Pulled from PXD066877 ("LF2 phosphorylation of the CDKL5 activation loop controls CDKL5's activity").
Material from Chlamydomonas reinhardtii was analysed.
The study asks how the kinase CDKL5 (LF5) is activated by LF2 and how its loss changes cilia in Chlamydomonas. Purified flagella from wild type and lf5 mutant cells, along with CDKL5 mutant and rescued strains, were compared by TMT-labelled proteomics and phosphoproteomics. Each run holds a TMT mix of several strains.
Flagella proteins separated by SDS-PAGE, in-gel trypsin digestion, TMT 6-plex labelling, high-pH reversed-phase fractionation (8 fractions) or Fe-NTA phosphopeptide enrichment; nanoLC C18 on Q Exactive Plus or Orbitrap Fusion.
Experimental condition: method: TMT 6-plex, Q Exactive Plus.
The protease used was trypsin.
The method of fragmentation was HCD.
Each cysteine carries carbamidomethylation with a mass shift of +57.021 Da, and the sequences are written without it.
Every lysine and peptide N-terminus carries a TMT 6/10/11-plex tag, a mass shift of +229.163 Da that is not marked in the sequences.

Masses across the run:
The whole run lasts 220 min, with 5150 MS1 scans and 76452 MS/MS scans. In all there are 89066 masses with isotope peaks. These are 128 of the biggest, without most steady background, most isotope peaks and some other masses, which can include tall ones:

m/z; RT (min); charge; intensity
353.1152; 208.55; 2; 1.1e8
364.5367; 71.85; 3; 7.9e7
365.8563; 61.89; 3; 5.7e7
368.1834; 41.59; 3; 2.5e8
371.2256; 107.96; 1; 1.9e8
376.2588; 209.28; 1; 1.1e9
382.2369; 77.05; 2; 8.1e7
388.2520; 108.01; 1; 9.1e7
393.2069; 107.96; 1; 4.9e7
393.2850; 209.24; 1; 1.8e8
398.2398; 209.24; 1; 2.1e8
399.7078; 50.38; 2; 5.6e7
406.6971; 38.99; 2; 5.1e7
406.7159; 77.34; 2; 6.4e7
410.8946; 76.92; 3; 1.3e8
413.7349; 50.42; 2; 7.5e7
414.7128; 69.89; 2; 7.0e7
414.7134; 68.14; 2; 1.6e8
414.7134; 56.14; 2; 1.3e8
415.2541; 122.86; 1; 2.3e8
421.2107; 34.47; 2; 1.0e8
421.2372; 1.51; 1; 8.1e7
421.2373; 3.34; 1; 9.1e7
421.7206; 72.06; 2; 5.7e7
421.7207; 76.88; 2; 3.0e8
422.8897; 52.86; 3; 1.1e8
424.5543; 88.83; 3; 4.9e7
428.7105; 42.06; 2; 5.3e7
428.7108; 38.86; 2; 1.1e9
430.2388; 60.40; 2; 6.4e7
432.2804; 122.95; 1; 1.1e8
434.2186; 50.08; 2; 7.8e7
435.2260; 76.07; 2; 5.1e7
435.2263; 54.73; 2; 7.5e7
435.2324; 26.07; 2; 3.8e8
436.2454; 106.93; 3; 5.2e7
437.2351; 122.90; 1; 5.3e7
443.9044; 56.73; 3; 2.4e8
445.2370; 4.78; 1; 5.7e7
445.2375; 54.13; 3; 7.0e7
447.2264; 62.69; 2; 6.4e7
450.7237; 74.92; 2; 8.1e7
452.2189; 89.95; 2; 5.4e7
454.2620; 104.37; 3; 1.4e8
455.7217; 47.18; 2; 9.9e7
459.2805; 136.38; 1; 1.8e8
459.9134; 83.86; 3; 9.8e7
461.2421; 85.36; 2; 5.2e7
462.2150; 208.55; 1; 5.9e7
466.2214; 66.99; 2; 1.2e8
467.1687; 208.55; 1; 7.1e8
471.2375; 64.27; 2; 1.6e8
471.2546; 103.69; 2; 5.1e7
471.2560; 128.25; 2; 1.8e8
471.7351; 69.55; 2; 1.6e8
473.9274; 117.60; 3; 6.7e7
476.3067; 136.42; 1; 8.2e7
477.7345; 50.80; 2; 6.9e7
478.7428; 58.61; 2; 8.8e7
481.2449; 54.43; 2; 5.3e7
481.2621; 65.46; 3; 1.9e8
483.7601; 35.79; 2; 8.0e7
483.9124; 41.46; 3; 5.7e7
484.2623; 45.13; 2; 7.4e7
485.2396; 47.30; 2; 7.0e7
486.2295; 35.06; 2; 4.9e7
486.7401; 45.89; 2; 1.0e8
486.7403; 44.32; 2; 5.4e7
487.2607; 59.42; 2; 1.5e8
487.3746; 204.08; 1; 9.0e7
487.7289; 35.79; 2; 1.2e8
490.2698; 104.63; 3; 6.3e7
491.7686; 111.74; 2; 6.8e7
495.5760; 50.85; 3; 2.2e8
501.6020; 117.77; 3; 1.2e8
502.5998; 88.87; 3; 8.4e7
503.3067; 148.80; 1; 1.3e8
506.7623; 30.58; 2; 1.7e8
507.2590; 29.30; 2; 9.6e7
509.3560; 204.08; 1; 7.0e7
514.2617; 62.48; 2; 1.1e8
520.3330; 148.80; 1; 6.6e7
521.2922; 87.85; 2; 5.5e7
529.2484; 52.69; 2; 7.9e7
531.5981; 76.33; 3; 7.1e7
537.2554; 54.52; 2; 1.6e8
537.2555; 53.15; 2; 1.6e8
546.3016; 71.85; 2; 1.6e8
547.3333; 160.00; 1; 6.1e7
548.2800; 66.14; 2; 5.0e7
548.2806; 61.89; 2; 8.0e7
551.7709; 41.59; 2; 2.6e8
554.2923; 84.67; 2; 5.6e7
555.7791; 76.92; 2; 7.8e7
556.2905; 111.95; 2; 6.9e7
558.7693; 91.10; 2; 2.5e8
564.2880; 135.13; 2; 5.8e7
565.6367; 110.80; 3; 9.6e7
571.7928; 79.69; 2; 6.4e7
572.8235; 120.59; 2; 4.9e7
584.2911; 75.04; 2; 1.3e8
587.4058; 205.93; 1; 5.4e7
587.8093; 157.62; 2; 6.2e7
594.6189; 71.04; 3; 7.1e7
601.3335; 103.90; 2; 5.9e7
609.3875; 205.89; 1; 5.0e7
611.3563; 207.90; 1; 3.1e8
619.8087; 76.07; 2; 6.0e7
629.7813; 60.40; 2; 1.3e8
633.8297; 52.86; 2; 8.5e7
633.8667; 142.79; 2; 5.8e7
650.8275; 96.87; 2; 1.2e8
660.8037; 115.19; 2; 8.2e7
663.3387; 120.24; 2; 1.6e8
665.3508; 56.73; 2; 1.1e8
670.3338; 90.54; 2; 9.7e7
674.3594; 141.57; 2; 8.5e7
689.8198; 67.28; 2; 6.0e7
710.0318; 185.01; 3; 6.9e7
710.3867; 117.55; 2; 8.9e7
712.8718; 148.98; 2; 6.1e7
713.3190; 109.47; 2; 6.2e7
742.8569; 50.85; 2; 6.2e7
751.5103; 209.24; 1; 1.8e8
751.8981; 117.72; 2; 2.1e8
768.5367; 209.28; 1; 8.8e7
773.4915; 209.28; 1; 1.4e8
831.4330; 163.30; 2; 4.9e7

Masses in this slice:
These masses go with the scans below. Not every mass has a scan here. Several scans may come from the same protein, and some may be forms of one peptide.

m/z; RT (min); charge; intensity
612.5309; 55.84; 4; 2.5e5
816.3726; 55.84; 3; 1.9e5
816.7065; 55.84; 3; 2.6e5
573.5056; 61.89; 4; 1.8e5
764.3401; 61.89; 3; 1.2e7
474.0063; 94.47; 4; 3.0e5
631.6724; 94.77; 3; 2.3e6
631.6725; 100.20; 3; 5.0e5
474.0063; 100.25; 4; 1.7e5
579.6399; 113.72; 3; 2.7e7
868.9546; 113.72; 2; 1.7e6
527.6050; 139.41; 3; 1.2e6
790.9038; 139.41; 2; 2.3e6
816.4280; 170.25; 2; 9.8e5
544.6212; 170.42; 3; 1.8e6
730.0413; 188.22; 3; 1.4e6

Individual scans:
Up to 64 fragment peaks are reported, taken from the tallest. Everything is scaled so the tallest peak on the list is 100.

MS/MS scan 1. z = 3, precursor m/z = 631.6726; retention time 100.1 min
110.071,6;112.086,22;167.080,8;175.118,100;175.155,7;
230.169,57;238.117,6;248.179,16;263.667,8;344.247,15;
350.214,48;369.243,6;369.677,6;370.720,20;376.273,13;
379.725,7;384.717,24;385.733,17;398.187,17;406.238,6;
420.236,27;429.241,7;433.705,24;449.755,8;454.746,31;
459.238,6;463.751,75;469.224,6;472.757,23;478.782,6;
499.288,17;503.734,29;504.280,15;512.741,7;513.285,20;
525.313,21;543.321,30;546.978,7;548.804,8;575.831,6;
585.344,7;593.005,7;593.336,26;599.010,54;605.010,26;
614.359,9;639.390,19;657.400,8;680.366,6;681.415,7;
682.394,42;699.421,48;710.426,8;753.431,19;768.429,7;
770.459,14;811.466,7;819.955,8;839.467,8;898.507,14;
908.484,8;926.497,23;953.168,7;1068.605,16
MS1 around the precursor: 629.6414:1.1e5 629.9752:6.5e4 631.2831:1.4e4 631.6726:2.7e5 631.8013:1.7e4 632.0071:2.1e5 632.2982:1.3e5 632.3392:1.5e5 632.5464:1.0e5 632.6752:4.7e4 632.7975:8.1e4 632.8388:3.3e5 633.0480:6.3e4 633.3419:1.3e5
Shortlist:
- RAS(+79.97)GGGAASVAPSALRR (99%)
From: Uncharacterized protein (CHLRE_01g025400v5, A0A2K3E6E5)
Peak assignments: {"112.086": "imm R-NH3", "175.118": "y1", "230.169": "cleaved tag", "263.667": "b3-H3PO4++", "350.214": "y6++", "369.677": "b5++", "384.717": "b7-H3PO4++", "385.733": "y7++", "398.187": "b6++", "420.236": "b8-H3PO4++", "433.705": "b7++", "463.751": "b9-H3PO4++", "469.224": "b8++", "478.782": "y9++", "503.734": "b9-H2O++", "512.741": "b9++", "513.285": "b10-H3PO4++", "525.313": "PSALR internal", "548.804": "b11-H3PO4++", "585.344": "y5-NH3", "599.010": "p-H3PO4+++", "681.415": "y6-H2O", "682.394": "y6-NH3", "699.421": "y6", "753.431": "y7-NH3", "768.429": "b7-H3PO4", "770.459": "y7", "839.467": "b8-H3PO4", "926.497": "b9-H3PO4"}

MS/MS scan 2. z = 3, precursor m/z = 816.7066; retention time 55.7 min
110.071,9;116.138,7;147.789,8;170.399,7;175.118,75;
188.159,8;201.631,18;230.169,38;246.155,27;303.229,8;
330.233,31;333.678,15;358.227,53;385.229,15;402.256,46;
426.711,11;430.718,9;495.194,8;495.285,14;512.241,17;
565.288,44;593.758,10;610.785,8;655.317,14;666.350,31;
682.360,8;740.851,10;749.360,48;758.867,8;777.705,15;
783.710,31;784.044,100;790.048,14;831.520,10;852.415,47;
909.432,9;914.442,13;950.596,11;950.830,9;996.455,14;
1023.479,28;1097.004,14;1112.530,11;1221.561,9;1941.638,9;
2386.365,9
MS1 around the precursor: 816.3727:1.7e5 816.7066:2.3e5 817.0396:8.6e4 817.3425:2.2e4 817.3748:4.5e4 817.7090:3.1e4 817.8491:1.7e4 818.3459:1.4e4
Shortlist:
- QHGNADGNQS(+79.97)PTASQAGDARR selected as M+1 (99%)
From: Uncharacterized protein (CHLRE_01g025400v5, A0A2K3E6E5)
Peak assignments: {"110.071": "imm H", "175.118": "y1", "201.631": "y3++", "230.169": "cleaved tag", "330.233": "a1", "333.678": "b4++", "358.227": "b1", "385.229": "y3-NH3", "402.256": "y3", "426.711": "b6++", "430.718": "y8++", "495.285": "b2", "512.241": "b8++", "565.288": "y11++", "610.785": "b10-H3PO4++", "666.350": "b4", "749.360": "y15-H3PO4++", "783.710": "p-H3PO4+++", "784.044": "p-H3PO4+++ iso1", "852.415": "b6", "909.432": "b7", "914.442": "y9-NH3", "996.455": "y20-H3PO4++", "1023.479": "b8"}

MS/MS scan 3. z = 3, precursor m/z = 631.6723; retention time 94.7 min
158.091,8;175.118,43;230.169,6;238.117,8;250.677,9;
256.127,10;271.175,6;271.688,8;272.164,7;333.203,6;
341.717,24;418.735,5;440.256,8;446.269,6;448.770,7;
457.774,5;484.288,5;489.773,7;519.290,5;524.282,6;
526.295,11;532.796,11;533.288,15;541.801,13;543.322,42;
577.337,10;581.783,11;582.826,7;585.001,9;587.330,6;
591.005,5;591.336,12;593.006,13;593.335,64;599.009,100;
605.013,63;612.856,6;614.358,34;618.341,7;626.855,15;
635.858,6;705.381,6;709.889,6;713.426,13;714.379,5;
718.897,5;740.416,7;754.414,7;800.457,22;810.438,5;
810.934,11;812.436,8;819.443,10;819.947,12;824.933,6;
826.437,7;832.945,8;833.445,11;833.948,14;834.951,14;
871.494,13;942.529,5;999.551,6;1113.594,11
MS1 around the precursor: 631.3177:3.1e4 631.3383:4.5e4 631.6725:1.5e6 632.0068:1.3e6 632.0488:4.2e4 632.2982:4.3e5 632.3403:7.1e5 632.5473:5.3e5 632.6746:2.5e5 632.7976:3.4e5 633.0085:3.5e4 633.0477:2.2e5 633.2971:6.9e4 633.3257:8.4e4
Shortlist:
- RRAS(+79.97)GGGAASVAPSALR (99%)
From: Uncharacterized protein (CHLRE_01g025400v5, A0A2K3E6E5)
Peak assignments: {"158.091": "y1-NH3", "175.118": "y1", "230.169": "cleaved tag", "238.117": "APS-H2O internal", "256.127": "APS internal", "271.175": "y2-NH3", "271.688": "b2++", "272.164": "y5++", "341.717": "b4-H3PO4++", "446.269": "y4", "526.295": "y5-NH3", "541.801": "b10-H3PO4++", "543.322": "y5", "581.783": "b10-H2O++", "591.336": "b11-H3PO4++", "599.009": "p-H3PO4+++", "614.358": "y6", "626.855": "b12-H3PO4++", "705.381": "y16-H3PO4++", "713.426": "y7", "718.897": "b14-H3PO4++", "754.414": "b15-H3PO4++", "800.457": "y8", "871.494": "y9", "942.529": "y10", "999.551": "y11", "1113.594": "y13"}

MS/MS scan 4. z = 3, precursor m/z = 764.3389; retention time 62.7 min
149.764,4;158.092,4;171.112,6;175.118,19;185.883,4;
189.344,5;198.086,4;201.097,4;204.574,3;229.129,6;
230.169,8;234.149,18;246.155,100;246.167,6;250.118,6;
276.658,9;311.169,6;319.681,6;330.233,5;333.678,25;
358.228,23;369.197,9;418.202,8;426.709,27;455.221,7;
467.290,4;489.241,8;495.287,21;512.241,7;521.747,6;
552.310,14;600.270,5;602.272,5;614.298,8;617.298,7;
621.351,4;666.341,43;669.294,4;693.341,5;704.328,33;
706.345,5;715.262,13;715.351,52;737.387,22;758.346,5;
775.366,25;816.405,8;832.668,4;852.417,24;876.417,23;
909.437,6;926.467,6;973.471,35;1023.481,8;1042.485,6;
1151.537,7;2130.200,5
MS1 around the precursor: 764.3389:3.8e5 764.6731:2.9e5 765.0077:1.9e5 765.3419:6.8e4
Shortlist:
- QHGNADGNQS(+79.97)PTASQAGDAR (99%)
From: Uncharacterized protein (CHLRE_01g025400v5, A0A2K3E6E5)
Peak assignments: {"158.092": "y1-NH3", "175.118": "y1", "229.129": "y2-NH3", "230.169": "cleaved tag", "246.155": "y2", "276.658": "b3++", "330.233": "a1", "333.678": "b4++", "358.228": "b1", "369.197": "b5++", "418.202": "y4", "426.709": "b6++", "455.221": "b7++", "467.290": "a2", "489.241": "y5", "495.287": "b2", "512.241": "b8++", "521.747": "y11-H3PO4++", "552.310": "b3", "600.270": "y6-NH3", "617.298": "y6", "666.341": "b4", "704.328": "y7", "737.387": "b5", "775.366": "y8", "852.417": "b6", "876.417": "y9", "909.437": "b7", "973.471": "y10", "1023.481": "b8", "1042.485": "y11-H3PO4", "1151.537": "b9"}

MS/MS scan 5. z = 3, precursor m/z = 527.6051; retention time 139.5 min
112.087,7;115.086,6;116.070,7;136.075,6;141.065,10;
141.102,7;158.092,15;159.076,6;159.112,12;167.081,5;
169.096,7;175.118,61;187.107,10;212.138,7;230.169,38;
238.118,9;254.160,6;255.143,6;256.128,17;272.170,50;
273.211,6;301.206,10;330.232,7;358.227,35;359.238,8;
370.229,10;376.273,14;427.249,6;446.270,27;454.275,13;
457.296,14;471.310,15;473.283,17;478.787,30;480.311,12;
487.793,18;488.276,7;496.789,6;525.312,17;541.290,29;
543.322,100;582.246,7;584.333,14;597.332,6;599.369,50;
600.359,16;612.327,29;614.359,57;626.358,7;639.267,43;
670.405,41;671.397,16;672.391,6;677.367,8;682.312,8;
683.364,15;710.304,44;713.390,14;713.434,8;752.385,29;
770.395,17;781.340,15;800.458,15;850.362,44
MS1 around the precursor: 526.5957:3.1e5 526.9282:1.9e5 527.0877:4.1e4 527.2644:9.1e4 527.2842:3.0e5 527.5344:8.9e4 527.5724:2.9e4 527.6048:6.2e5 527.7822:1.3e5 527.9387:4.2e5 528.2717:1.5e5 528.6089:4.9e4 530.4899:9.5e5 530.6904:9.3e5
Compared with scan 3, the neutral mass is about 312.20 Da lighter. Recurring here: that scan's y1, y4, y5, y6 and y8.
Shortlist:
- AS(+79.97)GGGAASVAPSALR (99%)
From: Uncharacterized protein (CHLRE_01g025400v5, A0A2K3E6E5)
Peak assignments: {"112.087": "imm R-NH3", "141.065": "AS-H2O internal", "141.102": "AP-CO internal", "158.092": "y1-NH3", "159.076": "AS internal", "159.112": "SV-CO internal", "169.096": "AP internal", "175.118": "y1", "187.107": "SV internal", "230.169": "cleaved tag", "238.118": "APS-H2O internal", "256.128": "APS internal", "273.211": "a1", "301.206": "b1", "359.238": "y3", "370.229": "b2-H3PO4", "427.249": "b3-H3PO4", "446.270": "y4", "525.312": "y5-H2O", "541.290": "b5-H3PO4", "543.322": "y5", "582.246": "b4", "597.332": "y6-NH3", "612.327": "b6-H3PO4", "614.359": "y6", "639.267": "b5", "682.312": "a6", "683.364": "b7-H3PO4", "710.304": "b6", "770.395": "b8-H3PO4", "781.340": "b7", "800.458": "y8", "850.362": "b8-H2O"}

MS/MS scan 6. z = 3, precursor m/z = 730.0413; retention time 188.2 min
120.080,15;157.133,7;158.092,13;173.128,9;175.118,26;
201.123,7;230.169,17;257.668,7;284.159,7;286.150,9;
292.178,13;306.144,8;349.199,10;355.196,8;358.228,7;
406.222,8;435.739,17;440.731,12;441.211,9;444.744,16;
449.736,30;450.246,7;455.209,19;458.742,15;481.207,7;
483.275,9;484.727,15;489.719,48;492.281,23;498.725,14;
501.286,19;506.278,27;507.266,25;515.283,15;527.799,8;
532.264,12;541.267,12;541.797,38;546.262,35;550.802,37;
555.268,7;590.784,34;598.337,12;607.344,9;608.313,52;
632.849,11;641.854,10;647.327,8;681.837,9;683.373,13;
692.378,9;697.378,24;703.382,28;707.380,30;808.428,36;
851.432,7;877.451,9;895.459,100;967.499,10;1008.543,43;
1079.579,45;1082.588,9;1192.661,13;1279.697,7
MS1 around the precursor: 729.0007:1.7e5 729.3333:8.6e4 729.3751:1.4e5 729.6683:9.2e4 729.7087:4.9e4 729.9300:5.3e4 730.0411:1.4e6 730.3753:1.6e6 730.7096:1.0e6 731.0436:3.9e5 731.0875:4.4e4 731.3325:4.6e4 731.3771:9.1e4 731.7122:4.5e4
Shortlist:
- QRS(+79.97)NNSLAISTVTGFAGR (99%)
From: Uncharacterized protein (CHLRE_01g025400v5, A0A2K3E6E5)
Peak assignments: {"120.080": "imm F", "158.092": "y1-NH3", "173.128": "SL-CO internal", "175.118": "y1", "201.123": "SL internal", "230.169": "cleaved tag", "257.668": "b2++", "286.150": "y3-NH3", "292.178": "b3-H3PO4++", "306.144": "TGF internal", "349.199": "b4-H3PO4++", "358.228": "b1", "406.222": "b5-H3PO4++", "449.736": "b6-H3PO4++", "450.246": "y4", "455.209": "b5++", "489.719": "b6-H2O++", "498.725": "b6++", "506.278": "b7-H3PO4++", "507.266": "y5", "541.797": "b8-H3PO4++", "546.262": "b7-H2O++", "555.268": "b7++", "590.784": "b8++", "598.337": "b9-H3PO4++", "608.313": "y6", "641.854": "b10-H3PO4++", "647.327": "b9++", "681.837": "b10-H2O++", "692.378": "b11-H3PO4++", "697.378": "y14++", "707.380": "y7", "808.428": "y8", "877.451": "y9-H2O", "895.459": "y9", "1008.543": "y10", "1079.579": "y11", "1082.588": "b8-H3PO4", "1192.661": "y12", "1279.697": "y13"}

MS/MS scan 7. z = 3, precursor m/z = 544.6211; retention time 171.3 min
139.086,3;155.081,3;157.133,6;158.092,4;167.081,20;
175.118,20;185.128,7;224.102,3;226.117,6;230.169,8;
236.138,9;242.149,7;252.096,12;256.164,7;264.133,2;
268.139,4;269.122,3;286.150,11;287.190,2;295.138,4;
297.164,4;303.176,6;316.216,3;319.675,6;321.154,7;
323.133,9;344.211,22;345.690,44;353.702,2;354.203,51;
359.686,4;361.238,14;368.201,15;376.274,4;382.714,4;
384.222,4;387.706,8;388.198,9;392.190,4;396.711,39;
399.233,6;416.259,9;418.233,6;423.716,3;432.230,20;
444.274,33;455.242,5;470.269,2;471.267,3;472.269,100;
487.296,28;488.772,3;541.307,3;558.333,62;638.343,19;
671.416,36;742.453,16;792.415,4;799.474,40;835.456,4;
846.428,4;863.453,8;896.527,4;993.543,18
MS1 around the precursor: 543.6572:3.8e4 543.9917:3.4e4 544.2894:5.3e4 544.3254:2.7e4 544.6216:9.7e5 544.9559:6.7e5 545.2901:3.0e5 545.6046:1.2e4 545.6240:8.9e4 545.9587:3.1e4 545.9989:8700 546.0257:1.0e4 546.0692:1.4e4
Shortlist:
- GGQPS(+79.97)PGALAALQR (99%)
From: Uncharacterized protein (CHLRE_01g025400v5, A0A2K3E6E5)
Peak assignments: {"155.081": "PG internal", "157.133": "AL-CO internal", "158.092": "y1-NH3", "175.118": "y1", "185.128": "AL internal", "226.117": "QP internal", "230.169": "cleaved tag", "242.149": "LQ internal", "256.164": "ALA internal", "286.150": "y2-NH3", "287.190": "b1", "303.176": "y2", "316.216": "a2", "344.211": "b2", "384.222": "AALQ internal", "399.233": "y3-NH3", "416.259": "y3", "444.274": "a3", "455.242": "b3-NH3", "470.269": "y4-NH3", "472.269": "b3", "487.296": "y4", "541.307": "y5-NH3", "558.333": "y5", "638.343": "b5-H3PO4", "671.416": "y6", "742.453": "y7", "792.415": "b7-H3PO4", "799.474": "y8", "863.453": "b8-H3PO4", "896.527": "y9"}

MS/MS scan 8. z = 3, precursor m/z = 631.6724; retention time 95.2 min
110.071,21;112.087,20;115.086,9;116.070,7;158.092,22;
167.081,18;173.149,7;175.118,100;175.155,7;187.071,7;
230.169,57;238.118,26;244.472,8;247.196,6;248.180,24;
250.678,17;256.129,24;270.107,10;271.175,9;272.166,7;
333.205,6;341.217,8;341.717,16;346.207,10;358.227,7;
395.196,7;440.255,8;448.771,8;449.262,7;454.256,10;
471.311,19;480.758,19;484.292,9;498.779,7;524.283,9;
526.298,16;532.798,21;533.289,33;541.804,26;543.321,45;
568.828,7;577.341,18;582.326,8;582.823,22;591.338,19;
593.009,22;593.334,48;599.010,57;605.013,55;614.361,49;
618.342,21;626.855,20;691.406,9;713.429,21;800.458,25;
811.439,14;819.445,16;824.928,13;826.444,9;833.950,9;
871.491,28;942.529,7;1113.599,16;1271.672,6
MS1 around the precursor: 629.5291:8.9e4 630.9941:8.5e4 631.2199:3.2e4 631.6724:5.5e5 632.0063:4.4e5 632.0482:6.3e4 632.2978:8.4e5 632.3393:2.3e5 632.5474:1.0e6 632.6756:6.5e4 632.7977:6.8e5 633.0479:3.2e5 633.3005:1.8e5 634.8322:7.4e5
The same precursor as scan 3. Recurring here: scan 3's y5, y5++, y6, y7, y8, y9, y10 and y13.
Shortlist:
- RRAS(+79.97)GGGAASVAPSALR (99%)
From: Uncharacterized protein (CHLRE_01g025400v5, A0A2K3E6E5)
Peak assignments: {"112.087": "imm R-NH3", "158.092": "y1-NH3", "175.118": "y1", "230.169": "cleaved tag", "238.118": "APS-H2O internal", "256.129": "APS internal", "271.175": "y2-NH3", "272.166": "y5++", "341.717": "b4-H3PO4++", "526.298": "y5-NH3", "541.804": "b10-H3PO4++", "543.321": "y5", "591.338": "b11-H3PO4++", "599.010": "p-H3PO4+++", "614.361": "y6", "626.855": "b12-H3PO4++", "713.429": "y7", "800.458": "y8", "871.491": "y9", "942.529": "y10", "1113.599": "y13"}

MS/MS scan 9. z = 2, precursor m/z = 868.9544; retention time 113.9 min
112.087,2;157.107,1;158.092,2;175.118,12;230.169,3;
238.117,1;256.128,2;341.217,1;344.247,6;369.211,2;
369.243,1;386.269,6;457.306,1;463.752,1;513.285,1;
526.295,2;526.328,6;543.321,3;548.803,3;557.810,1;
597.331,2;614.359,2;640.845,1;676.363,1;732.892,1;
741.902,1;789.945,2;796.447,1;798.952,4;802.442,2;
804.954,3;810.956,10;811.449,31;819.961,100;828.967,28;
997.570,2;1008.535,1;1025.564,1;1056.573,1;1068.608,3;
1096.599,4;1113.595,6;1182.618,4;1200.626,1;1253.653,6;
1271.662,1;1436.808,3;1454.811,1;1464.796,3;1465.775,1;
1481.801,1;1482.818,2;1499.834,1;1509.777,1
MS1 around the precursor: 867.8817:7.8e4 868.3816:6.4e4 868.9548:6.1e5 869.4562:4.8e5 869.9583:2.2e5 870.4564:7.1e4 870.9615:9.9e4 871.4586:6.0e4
Against scan 5, this peptide measures about 156.10 Da heavier. The peaks in common include that scan's y1, y5 and y6. Shifted by that mass: scan 5's b1 to 457.306 (b2 here).
Shortlist:
- RAS(+79.97)GGGAASVAPSALR (99%)
From: Uncharacterized protein (CHLRE_01g025400v5, A0A2K3E6E5)
Peak assignments: {"112.087": "imm R-NH3", "157.107": "y1-H2O", "158.092": "y1-NH3", "175.118": "y1", "230.169": "cleaved tag", "238.117": "APS-H2O internal", "256.128": "APS internal", "369.211": "PSAL internal", "386.269": "b1", "457.306": "b2", "463.752": "b9-H3PO4++", "513.285": "b10-H3PO4++", "526.295": "y5-NH3", "526.328": "b3-H3PO4", "543.321": "y5", "548.803": "b11-H3PO4++", "597.331": "y6-NH3", "614.359": "y6", "640.845": "b13-H3PO4++", "676.363": "b14-H3PO4++", "819.961": "p-H3PO4++", "1025.564": "b10-H3PO4", "1056.573": "y12", "1096.599": "b11-H3PO4", "1113.595": "y13", "1182.618": "y14-H3PO4", "1253.653": "y15-H3PO4", "1464.796": "b15-H3PO4"}

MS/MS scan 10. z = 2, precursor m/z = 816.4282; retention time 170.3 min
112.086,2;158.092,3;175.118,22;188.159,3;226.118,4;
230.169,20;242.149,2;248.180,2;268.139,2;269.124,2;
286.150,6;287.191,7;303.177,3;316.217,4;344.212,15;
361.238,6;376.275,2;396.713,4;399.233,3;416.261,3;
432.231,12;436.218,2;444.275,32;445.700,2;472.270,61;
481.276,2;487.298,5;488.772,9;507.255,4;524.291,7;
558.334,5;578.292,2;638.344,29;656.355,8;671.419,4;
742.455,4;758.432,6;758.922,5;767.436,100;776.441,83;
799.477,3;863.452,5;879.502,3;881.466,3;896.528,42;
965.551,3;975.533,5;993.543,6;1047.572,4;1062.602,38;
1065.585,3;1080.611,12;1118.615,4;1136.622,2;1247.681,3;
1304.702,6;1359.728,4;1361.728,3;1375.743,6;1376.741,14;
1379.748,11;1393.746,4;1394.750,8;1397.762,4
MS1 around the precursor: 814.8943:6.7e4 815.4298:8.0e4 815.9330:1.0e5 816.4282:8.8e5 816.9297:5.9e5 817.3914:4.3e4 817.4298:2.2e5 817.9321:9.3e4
The same neutral mass as scan 7, at another charge. Shared peaks include scan 7's y2, y3, y4, y5, y6, y7, y8 and y9.
Shortlist:
- GGQPS(+79.97)PGALAALQR (99%)
From: Uncharacterized protein (CHLRE_01g025400v5, A0A2K3E6E5)
Peak assignments: {"112.086": "imm R-NH3", "158.092": "y1-NH3", "175.118": "y1", "226.118": "QP internal", "230.169": "cleaved tag", "242.149": "LQ internal", "286.150": "y2-NH3", "287.191": "b1", "303.177": "y2", "316.217": "a2", "344.212": "b2", "399.233": "y3-NH3", "416.261": "y3", "444.275": "a3", "472.270": "b3", "481.276": "PGALAA internal", "487.298": "y4", "558.334": "y5", "638.344": "b5-H3PO4", "671.419": "y6", "742.455": "y7", "767.436": "p-H3PO4++", "799.477": "y8", "863.452": "b8-H3PO4", "879.502": "y9-NH3", "896.528": "y9", "965.551": "y10-H3PO4", "1047.572": "b10-H3PO4", "1062.602": "y11-H3PO4", "1118.615": "b11-H3PO4", "1247.681": "y13-H3PO4"}

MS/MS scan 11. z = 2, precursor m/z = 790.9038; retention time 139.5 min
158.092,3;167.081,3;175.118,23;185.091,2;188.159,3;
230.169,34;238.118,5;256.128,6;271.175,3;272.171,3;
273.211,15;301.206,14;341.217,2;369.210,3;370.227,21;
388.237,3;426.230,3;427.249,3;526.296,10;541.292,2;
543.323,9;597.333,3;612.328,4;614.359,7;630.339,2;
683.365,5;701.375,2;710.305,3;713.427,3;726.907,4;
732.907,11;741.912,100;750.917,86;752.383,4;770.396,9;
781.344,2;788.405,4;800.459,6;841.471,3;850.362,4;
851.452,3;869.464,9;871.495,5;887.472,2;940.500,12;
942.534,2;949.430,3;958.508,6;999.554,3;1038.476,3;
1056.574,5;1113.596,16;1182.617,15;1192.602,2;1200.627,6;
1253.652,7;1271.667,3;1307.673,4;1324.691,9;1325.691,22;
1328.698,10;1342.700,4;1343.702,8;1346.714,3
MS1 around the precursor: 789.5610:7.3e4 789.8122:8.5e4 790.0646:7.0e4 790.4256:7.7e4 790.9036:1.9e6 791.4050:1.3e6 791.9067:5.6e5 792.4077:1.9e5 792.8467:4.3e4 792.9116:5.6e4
The same neutral mass as scan 5, in a different charge state and at about the same time. Shared peaks include scan 5's b1, b6, b7, y1, y5, y6 and y8.
Shortlist:
- AS(+79.97)GGGAASVAPSALR (99%)
From: Uncharacterized protein (CHLRE_01g025400v5, A0A2K3E6E5)
Peak assignments: {"158.092": "y1-NH3", "167.081": "PS-H2O internal", "175.118": "y1", "185.091": "PS internal", "230.169": "cleaved tag", "238.118": "APS-H2O internal", "256.128": "APS internal", "271.175": "y2-NH3", "273.211": "a1", "301.206": "b1", "369.210": "PSAL internal", "370.227": "b2-H3PO4", "427.249": "b3-H3PO4", "526.296": "y5-NH3", "541.292": "b5-H3PO4", "543.323": "y5", "597.333": "y6-NH3", "612.328": "b6-H3PO4", "614.359": "y6", "683.365": "b7-H3PO4", "710.305": "b6", "713.427": "y7", "741.912": "p-H3PO4++", "770.396": "b8-H3PO4", "781.344": "b7", "800.459": "y8", "850.362": "b8-H2O", "869.464": "b9-H3PO4", "871.495": "y9", "940.500": "b10-H3PO4", "942.534": "y10", "949.430": "b9-H2O", "999.554": "y11", "1038.476": "b10", "1056.574": "y12", "1113.596": "y13", "1182.617": "y14-H3PO4"}

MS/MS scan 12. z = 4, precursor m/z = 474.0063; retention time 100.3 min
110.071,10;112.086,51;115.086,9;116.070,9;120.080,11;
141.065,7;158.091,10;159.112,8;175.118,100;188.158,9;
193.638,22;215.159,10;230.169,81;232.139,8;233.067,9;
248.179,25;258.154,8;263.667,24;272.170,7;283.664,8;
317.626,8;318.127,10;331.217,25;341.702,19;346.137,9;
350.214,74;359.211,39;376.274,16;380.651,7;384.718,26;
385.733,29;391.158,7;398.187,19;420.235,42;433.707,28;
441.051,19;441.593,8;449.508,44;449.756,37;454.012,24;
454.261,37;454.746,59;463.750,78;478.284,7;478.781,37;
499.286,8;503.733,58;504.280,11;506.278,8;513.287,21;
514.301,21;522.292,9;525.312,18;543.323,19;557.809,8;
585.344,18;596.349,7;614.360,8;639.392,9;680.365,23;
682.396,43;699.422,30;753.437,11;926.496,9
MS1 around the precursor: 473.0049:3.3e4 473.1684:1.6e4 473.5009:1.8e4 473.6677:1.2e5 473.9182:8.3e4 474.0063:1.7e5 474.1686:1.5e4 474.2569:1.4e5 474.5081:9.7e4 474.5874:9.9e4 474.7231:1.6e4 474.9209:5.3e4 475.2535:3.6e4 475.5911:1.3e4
The same neutral mass as scan 1, in a different charge state and at about the same time. The peaks in common include that scan's b6++, b7++, y1, y6, y6++, y7++ and y9++.
Shortlist:
- RAS(+79.97)GGGAASVAPSALRR (99%)
From: Uncharacterized protein (CHLRE_01g025400v5, A0A2K3E6E5)
Peak assignments: {"112.086": "imm R-NH3", "158.091": "y1-NH3", "175.118": "y1", "193.638": "b1++", "230.169": "cleaved tag", "263.667": "b3-H3PO4++", "331.217": "y2", "341.702": "y6-NH3++", "350.214": "y6++", "384.718": "b7-H3PO4++", "385.733": "y7++", "398.187": "b6++", "420.235": "b8-H3PO4++", "433.707": "b7++", "449.508": "p-H3PO4++++", "449.756": "p-H3PO4++++ iso1", "463.750": "b9-H3PO4++", "478.781": "y9++", "503.733": "b9-H2O++", "513.287": "b10-H3PO4++", "514.301": "y10++", "525.312": "PSALR internal", "585.344": "y5-NH3", "682.396": "y6-NH3", "699.422": "y6", "753.437": "y7-NH3", "926.496": "b9-H3PO4"}

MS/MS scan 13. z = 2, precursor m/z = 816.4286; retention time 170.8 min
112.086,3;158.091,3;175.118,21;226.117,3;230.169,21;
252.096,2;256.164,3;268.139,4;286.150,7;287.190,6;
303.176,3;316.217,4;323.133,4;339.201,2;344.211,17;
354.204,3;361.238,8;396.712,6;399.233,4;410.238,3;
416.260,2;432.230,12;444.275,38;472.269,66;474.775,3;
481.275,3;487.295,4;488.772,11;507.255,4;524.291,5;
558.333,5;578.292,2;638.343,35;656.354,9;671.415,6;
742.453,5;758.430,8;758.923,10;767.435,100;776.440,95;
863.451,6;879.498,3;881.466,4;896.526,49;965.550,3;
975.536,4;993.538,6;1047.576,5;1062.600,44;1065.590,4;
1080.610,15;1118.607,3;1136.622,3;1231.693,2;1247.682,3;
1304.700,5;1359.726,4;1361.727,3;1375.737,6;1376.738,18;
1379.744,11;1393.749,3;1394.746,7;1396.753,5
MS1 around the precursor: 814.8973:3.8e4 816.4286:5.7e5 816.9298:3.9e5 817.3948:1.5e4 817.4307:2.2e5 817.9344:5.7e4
Same precursor as scan 10. Shared peaks include scan 10's y1, y2, y3, y4, y5, y6, y7 and y9.
Shortlist:
- GGQPS(+79.97)PGALAALQR (99%)
From: Uncharacterized protein (CHLRE_01g025400v5, A0A2K3E6E5)
Peak assignments: {"112.086": "imm R-NH3", "158.091": "y1-NH3", "175.118": "y1", "226.117": "QP internal", "230.169": "cleaved tag", "256.164": "ALA internal", "286.150": "y2-NH3", "287.190": "b1", "303.176": "y2", "316.217": "a2", "339.201": "PGAL internal", "344.211": "b2", "399.233": "y3-NH3", "410.238": "PGALA internal", "416.260": "y3", "444.275": "a3", "472.269": "b3", "481.275": "PGALAA internal", "487.295": "y4", "558.333": "y5", "638.343": "b5-H3PO4", "671.415": "y6", "742.453": "y7", "767.435": "p-H3PO4++", "863.451": "b8-H3PO4", "879.498": "y9-NH3", "896.526": "y9", "965.550": "y10-H3PO4", "1047.576": "b10-H3PO4", "1062.600": "y11-H3PO4", "1118.607": "b11-H3PO4", "1231.693": "b12-H3PO4", "1247.682": "y13-H3PO4"}

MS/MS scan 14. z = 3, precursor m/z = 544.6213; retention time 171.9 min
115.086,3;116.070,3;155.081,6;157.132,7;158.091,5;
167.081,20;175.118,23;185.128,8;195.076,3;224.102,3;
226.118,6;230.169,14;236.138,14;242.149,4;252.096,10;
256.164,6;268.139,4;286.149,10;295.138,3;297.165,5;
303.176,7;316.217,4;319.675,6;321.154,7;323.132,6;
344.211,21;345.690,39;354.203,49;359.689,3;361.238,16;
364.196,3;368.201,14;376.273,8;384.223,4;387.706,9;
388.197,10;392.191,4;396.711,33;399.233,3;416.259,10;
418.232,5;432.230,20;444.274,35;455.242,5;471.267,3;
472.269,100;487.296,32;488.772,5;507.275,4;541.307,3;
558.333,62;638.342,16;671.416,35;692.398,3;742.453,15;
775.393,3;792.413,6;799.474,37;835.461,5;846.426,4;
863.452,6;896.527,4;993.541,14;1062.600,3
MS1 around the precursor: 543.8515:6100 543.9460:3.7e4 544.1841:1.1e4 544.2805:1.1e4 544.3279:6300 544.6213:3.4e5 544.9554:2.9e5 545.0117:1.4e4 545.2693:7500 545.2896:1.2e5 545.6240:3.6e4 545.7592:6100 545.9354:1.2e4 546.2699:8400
The same neutral mass as scan 10, at another charge, but 2 min later. The peaks in common include that scan's y2, y3, y4, y5, y6, y7, y8 and y9.
Shortlist:
- GGQPS(+79.97)PGALAALQR (99%)
From: Uncharacterized protein (CHLRE_01g025400v5, A0A2K3E6E5)
Peak assignments: {"155.081": "PG internal", "157.132": "AL-CO internal", "158.091": "y1-NH3", "175.118": "y1", "185.128": "AL internal", "226.118": "QP internal", "230.169": "cleaved tag", "242.149": "LQ internal", "256.164": "ALA internal", "286.149": "y2-NH3", "303.176": "y2", "316.217": "a2", "344.211": "b2", "384.223": "AALQ internal", "399.233": "y3-NH3", "416.259": "y3", "444.274": "a3", "455.242": "b3-NH3", "472.269": "b3", "487.296": "y4", "541.307": "y5-NH3", "558.333": "y5", "638.342": "b5-H3PO4", "671.416": "y6", "742.453": "y7", "792.413": "b7-H3PO4", "799.474": "y8", "863.452": "b8-H3PO4", "896.527": "y9", "1062.600": "y11-H3PO4"}

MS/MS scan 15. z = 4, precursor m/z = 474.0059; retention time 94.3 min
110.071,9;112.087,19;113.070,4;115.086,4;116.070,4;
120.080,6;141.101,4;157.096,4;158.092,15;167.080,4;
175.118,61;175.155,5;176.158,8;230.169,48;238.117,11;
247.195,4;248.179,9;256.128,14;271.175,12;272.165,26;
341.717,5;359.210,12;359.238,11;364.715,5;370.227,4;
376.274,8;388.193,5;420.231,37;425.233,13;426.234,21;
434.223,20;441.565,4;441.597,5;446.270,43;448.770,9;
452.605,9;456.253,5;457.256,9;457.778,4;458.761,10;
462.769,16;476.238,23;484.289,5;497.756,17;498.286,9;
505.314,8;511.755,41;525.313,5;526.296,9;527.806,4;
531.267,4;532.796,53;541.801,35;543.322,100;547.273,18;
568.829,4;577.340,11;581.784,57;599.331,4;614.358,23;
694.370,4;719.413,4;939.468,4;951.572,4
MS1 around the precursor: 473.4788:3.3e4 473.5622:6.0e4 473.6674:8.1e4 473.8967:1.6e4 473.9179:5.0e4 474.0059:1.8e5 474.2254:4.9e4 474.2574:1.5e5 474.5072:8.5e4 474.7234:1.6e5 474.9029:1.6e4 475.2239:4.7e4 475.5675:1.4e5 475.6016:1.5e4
The same neutral mass as scan 3, in a different charge state and at about the same time. Shared peaks include that scan's y1, y4, y5, y5++ and y6.
Shortlist:
- RRAS(+79.97)GGGAASVAPSALR (99%)
From: Uncharacterized protein (CHLRE_01g025400v5, A0A2K3E6E5)
Peak assignments: {"112.087": "imm R-NH3", "158.092": "y1-NH3", "175.118": "y1", "230.169": "cleaved tag", "238.117": "APS-H2O internal", "256.128": "APS internal", "271.175": "y2-NH3", "272.165": "y5++", "341.717": "b4-H3PO4++", "359.238": "y3", "370.227": "b5-H3PO4++", "446.270": "y4", "462.769": "b8-H3PO4++", "476.238": "b7++", "498.286": "b9-H3PO4++", "511.755": "b8++", "525.313": "y5-H2O", "526.296": "y5-NH3", "541.801": "b10-H3PO4++", "543.322": "y5", "547.273": "b9++", "581.784": "b10-H2O++", "614.358": "y6"}

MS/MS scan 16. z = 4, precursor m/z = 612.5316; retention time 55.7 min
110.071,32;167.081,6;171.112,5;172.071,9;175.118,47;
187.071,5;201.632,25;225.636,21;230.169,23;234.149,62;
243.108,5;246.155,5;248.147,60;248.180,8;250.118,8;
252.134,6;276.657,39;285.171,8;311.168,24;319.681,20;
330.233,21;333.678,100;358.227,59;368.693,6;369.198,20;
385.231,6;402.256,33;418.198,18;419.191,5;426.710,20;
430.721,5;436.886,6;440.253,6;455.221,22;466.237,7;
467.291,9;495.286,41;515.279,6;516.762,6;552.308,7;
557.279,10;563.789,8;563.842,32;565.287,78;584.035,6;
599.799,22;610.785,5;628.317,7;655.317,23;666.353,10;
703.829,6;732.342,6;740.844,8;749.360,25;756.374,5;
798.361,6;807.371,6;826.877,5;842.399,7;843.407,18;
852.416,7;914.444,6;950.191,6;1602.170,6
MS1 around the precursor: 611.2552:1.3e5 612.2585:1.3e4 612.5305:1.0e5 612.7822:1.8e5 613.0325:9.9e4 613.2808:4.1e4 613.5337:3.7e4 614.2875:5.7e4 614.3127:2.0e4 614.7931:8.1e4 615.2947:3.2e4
Compared with scan 4, the neutral mass is about 156.10 Da heavier. Shared peaks include that scan's b3++, b4, b4++, b5++, b6, b6++, b7++ and y1. Moved by the same mass: that scan's y2 to 402.256 (y3 here).
Shortlist:
- QHGNADGNQS(+79.97)PTASQAGDARR (99%)
From: Uncharacterized protein (CHLRE_01g025400v5, A0A2K3E6E5)
Peak assignments: {"110.071": "imm H", "172.071": "GN internal", "175.118": "y1", "187.071": "AD internal", "201.632": "y3++", "230.169": "cleaved tag", "243.108": "NQ internal", "248.147": "b2++", "276.657": "b3++", "330.233": "a1", "333.678": "b4++", "358.227": "b1", "369.198": "b5++", "385.231": "y3-NH3", "402.256": "y3", "418.198": "b6-NH3++", "426.710": "b6++", "430.721": "y8++", "455.221": "b7++", "466.237": "y9++", "467.291": "a2", "495.286": "b2", "516.762": "y10++", "552.308": "b3", "557.279": "y5-NH3", "565.287": "y11++", "599.799": "y12-H3PO4++", "610.785": "b10-H3PO4++", "628.317": "y6-NH3", "666.353": "b4", "749.360": "y15-H3PO4++", "756.374": "y7-NH3", "842.399": "y17-H3PO4++", "843.407": "y8-NH3", "852.416": "b6", "914.444": "y9-NH3"}

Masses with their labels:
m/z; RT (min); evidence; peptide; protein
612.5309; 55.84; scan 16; QHGNADGNQS(+79.97)PTASQAGDARR; Uncharacterized protein (A0A2K3E6E5)
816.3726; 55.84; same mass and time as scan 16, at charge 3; QHGNADGNQS(+79.97)PTASQAGDARR; Uncharacterized protein (A0A2K3E6E5)
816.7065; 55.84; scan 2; QHGNADGNQS(+79.97)PTASQAGDARR selected as M+1; Uncharacterized protein (A0A2K3E6E5)
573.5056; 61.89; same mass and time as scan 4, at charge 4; QHGNADGNQS(+79.97)PTASQAGDAR; Uncharacterized protein (A0A2K3E6E5)
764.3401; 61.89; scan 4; QHGNADGNQS(+79.97)PTASQAGDAR; Uncharacterized protein (A0A2K3E6E5)
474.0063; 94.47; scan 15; RRAS(+79.97)GGGAASVAPSALR; Uncharacterized protein (A0A2K3E6E5)
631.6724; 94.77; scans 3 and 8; RRAS(+79.97)GGGAASVAPSALR; Uncharacterized protein (A0A2K3E6E5)
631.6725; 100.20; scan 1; RAS(+79.97)GGGAASVAPSALRR; Uncharacterized protein (A0A2K3E6E5)
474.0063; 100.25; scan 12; RAS(+79.97)GGGAASVAPSALRR; Uncharacterized protein (A0A2K3E6E5)
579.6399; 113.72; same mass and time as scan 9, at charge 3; RAS(+79.97)GGGAASVAPSALR; Uncharacterized protein (A0A2K3E6E5)
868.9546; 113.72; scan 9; RAS(+79.97)GGGAASVAPSALR; Uncharacterized protein (A0A2K3E6E5)
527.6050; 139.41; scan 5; AS(+79.97)GGGAASVAPSALR; Uncharacterized protein (A0A2K3E6E5)
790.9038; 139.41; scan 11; AS(+79.97)GGGAASVAPSALR; Uncharacterized protein (A0A2K3E6E5)
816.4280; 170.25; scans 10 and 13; GGQPS(+79.97)PGALAALQR; Uncharacterized protein (A0A2K3E6E5)
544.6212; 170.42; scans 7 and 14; GGQPS(+79.97)PGALAALQR; Uncharacterized protein (A0A2K3E6E5)
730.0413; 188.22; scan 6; QRS(+79.97)NNSLAISTVTGFAGR; Uncharacterized protein (A0A2K3E6E5)

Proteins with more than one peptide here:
- Scans 1, 2, 3, 4, 5, 6, 7, 8, 9, 10, 11, 12, 13, 14, 15 and 16: 8 peptides of Uncharacterized protein (CHLRE_01g025400v5, A0A2K3E6E5). These scans cover residues 1542-1612 of its 4929 residues.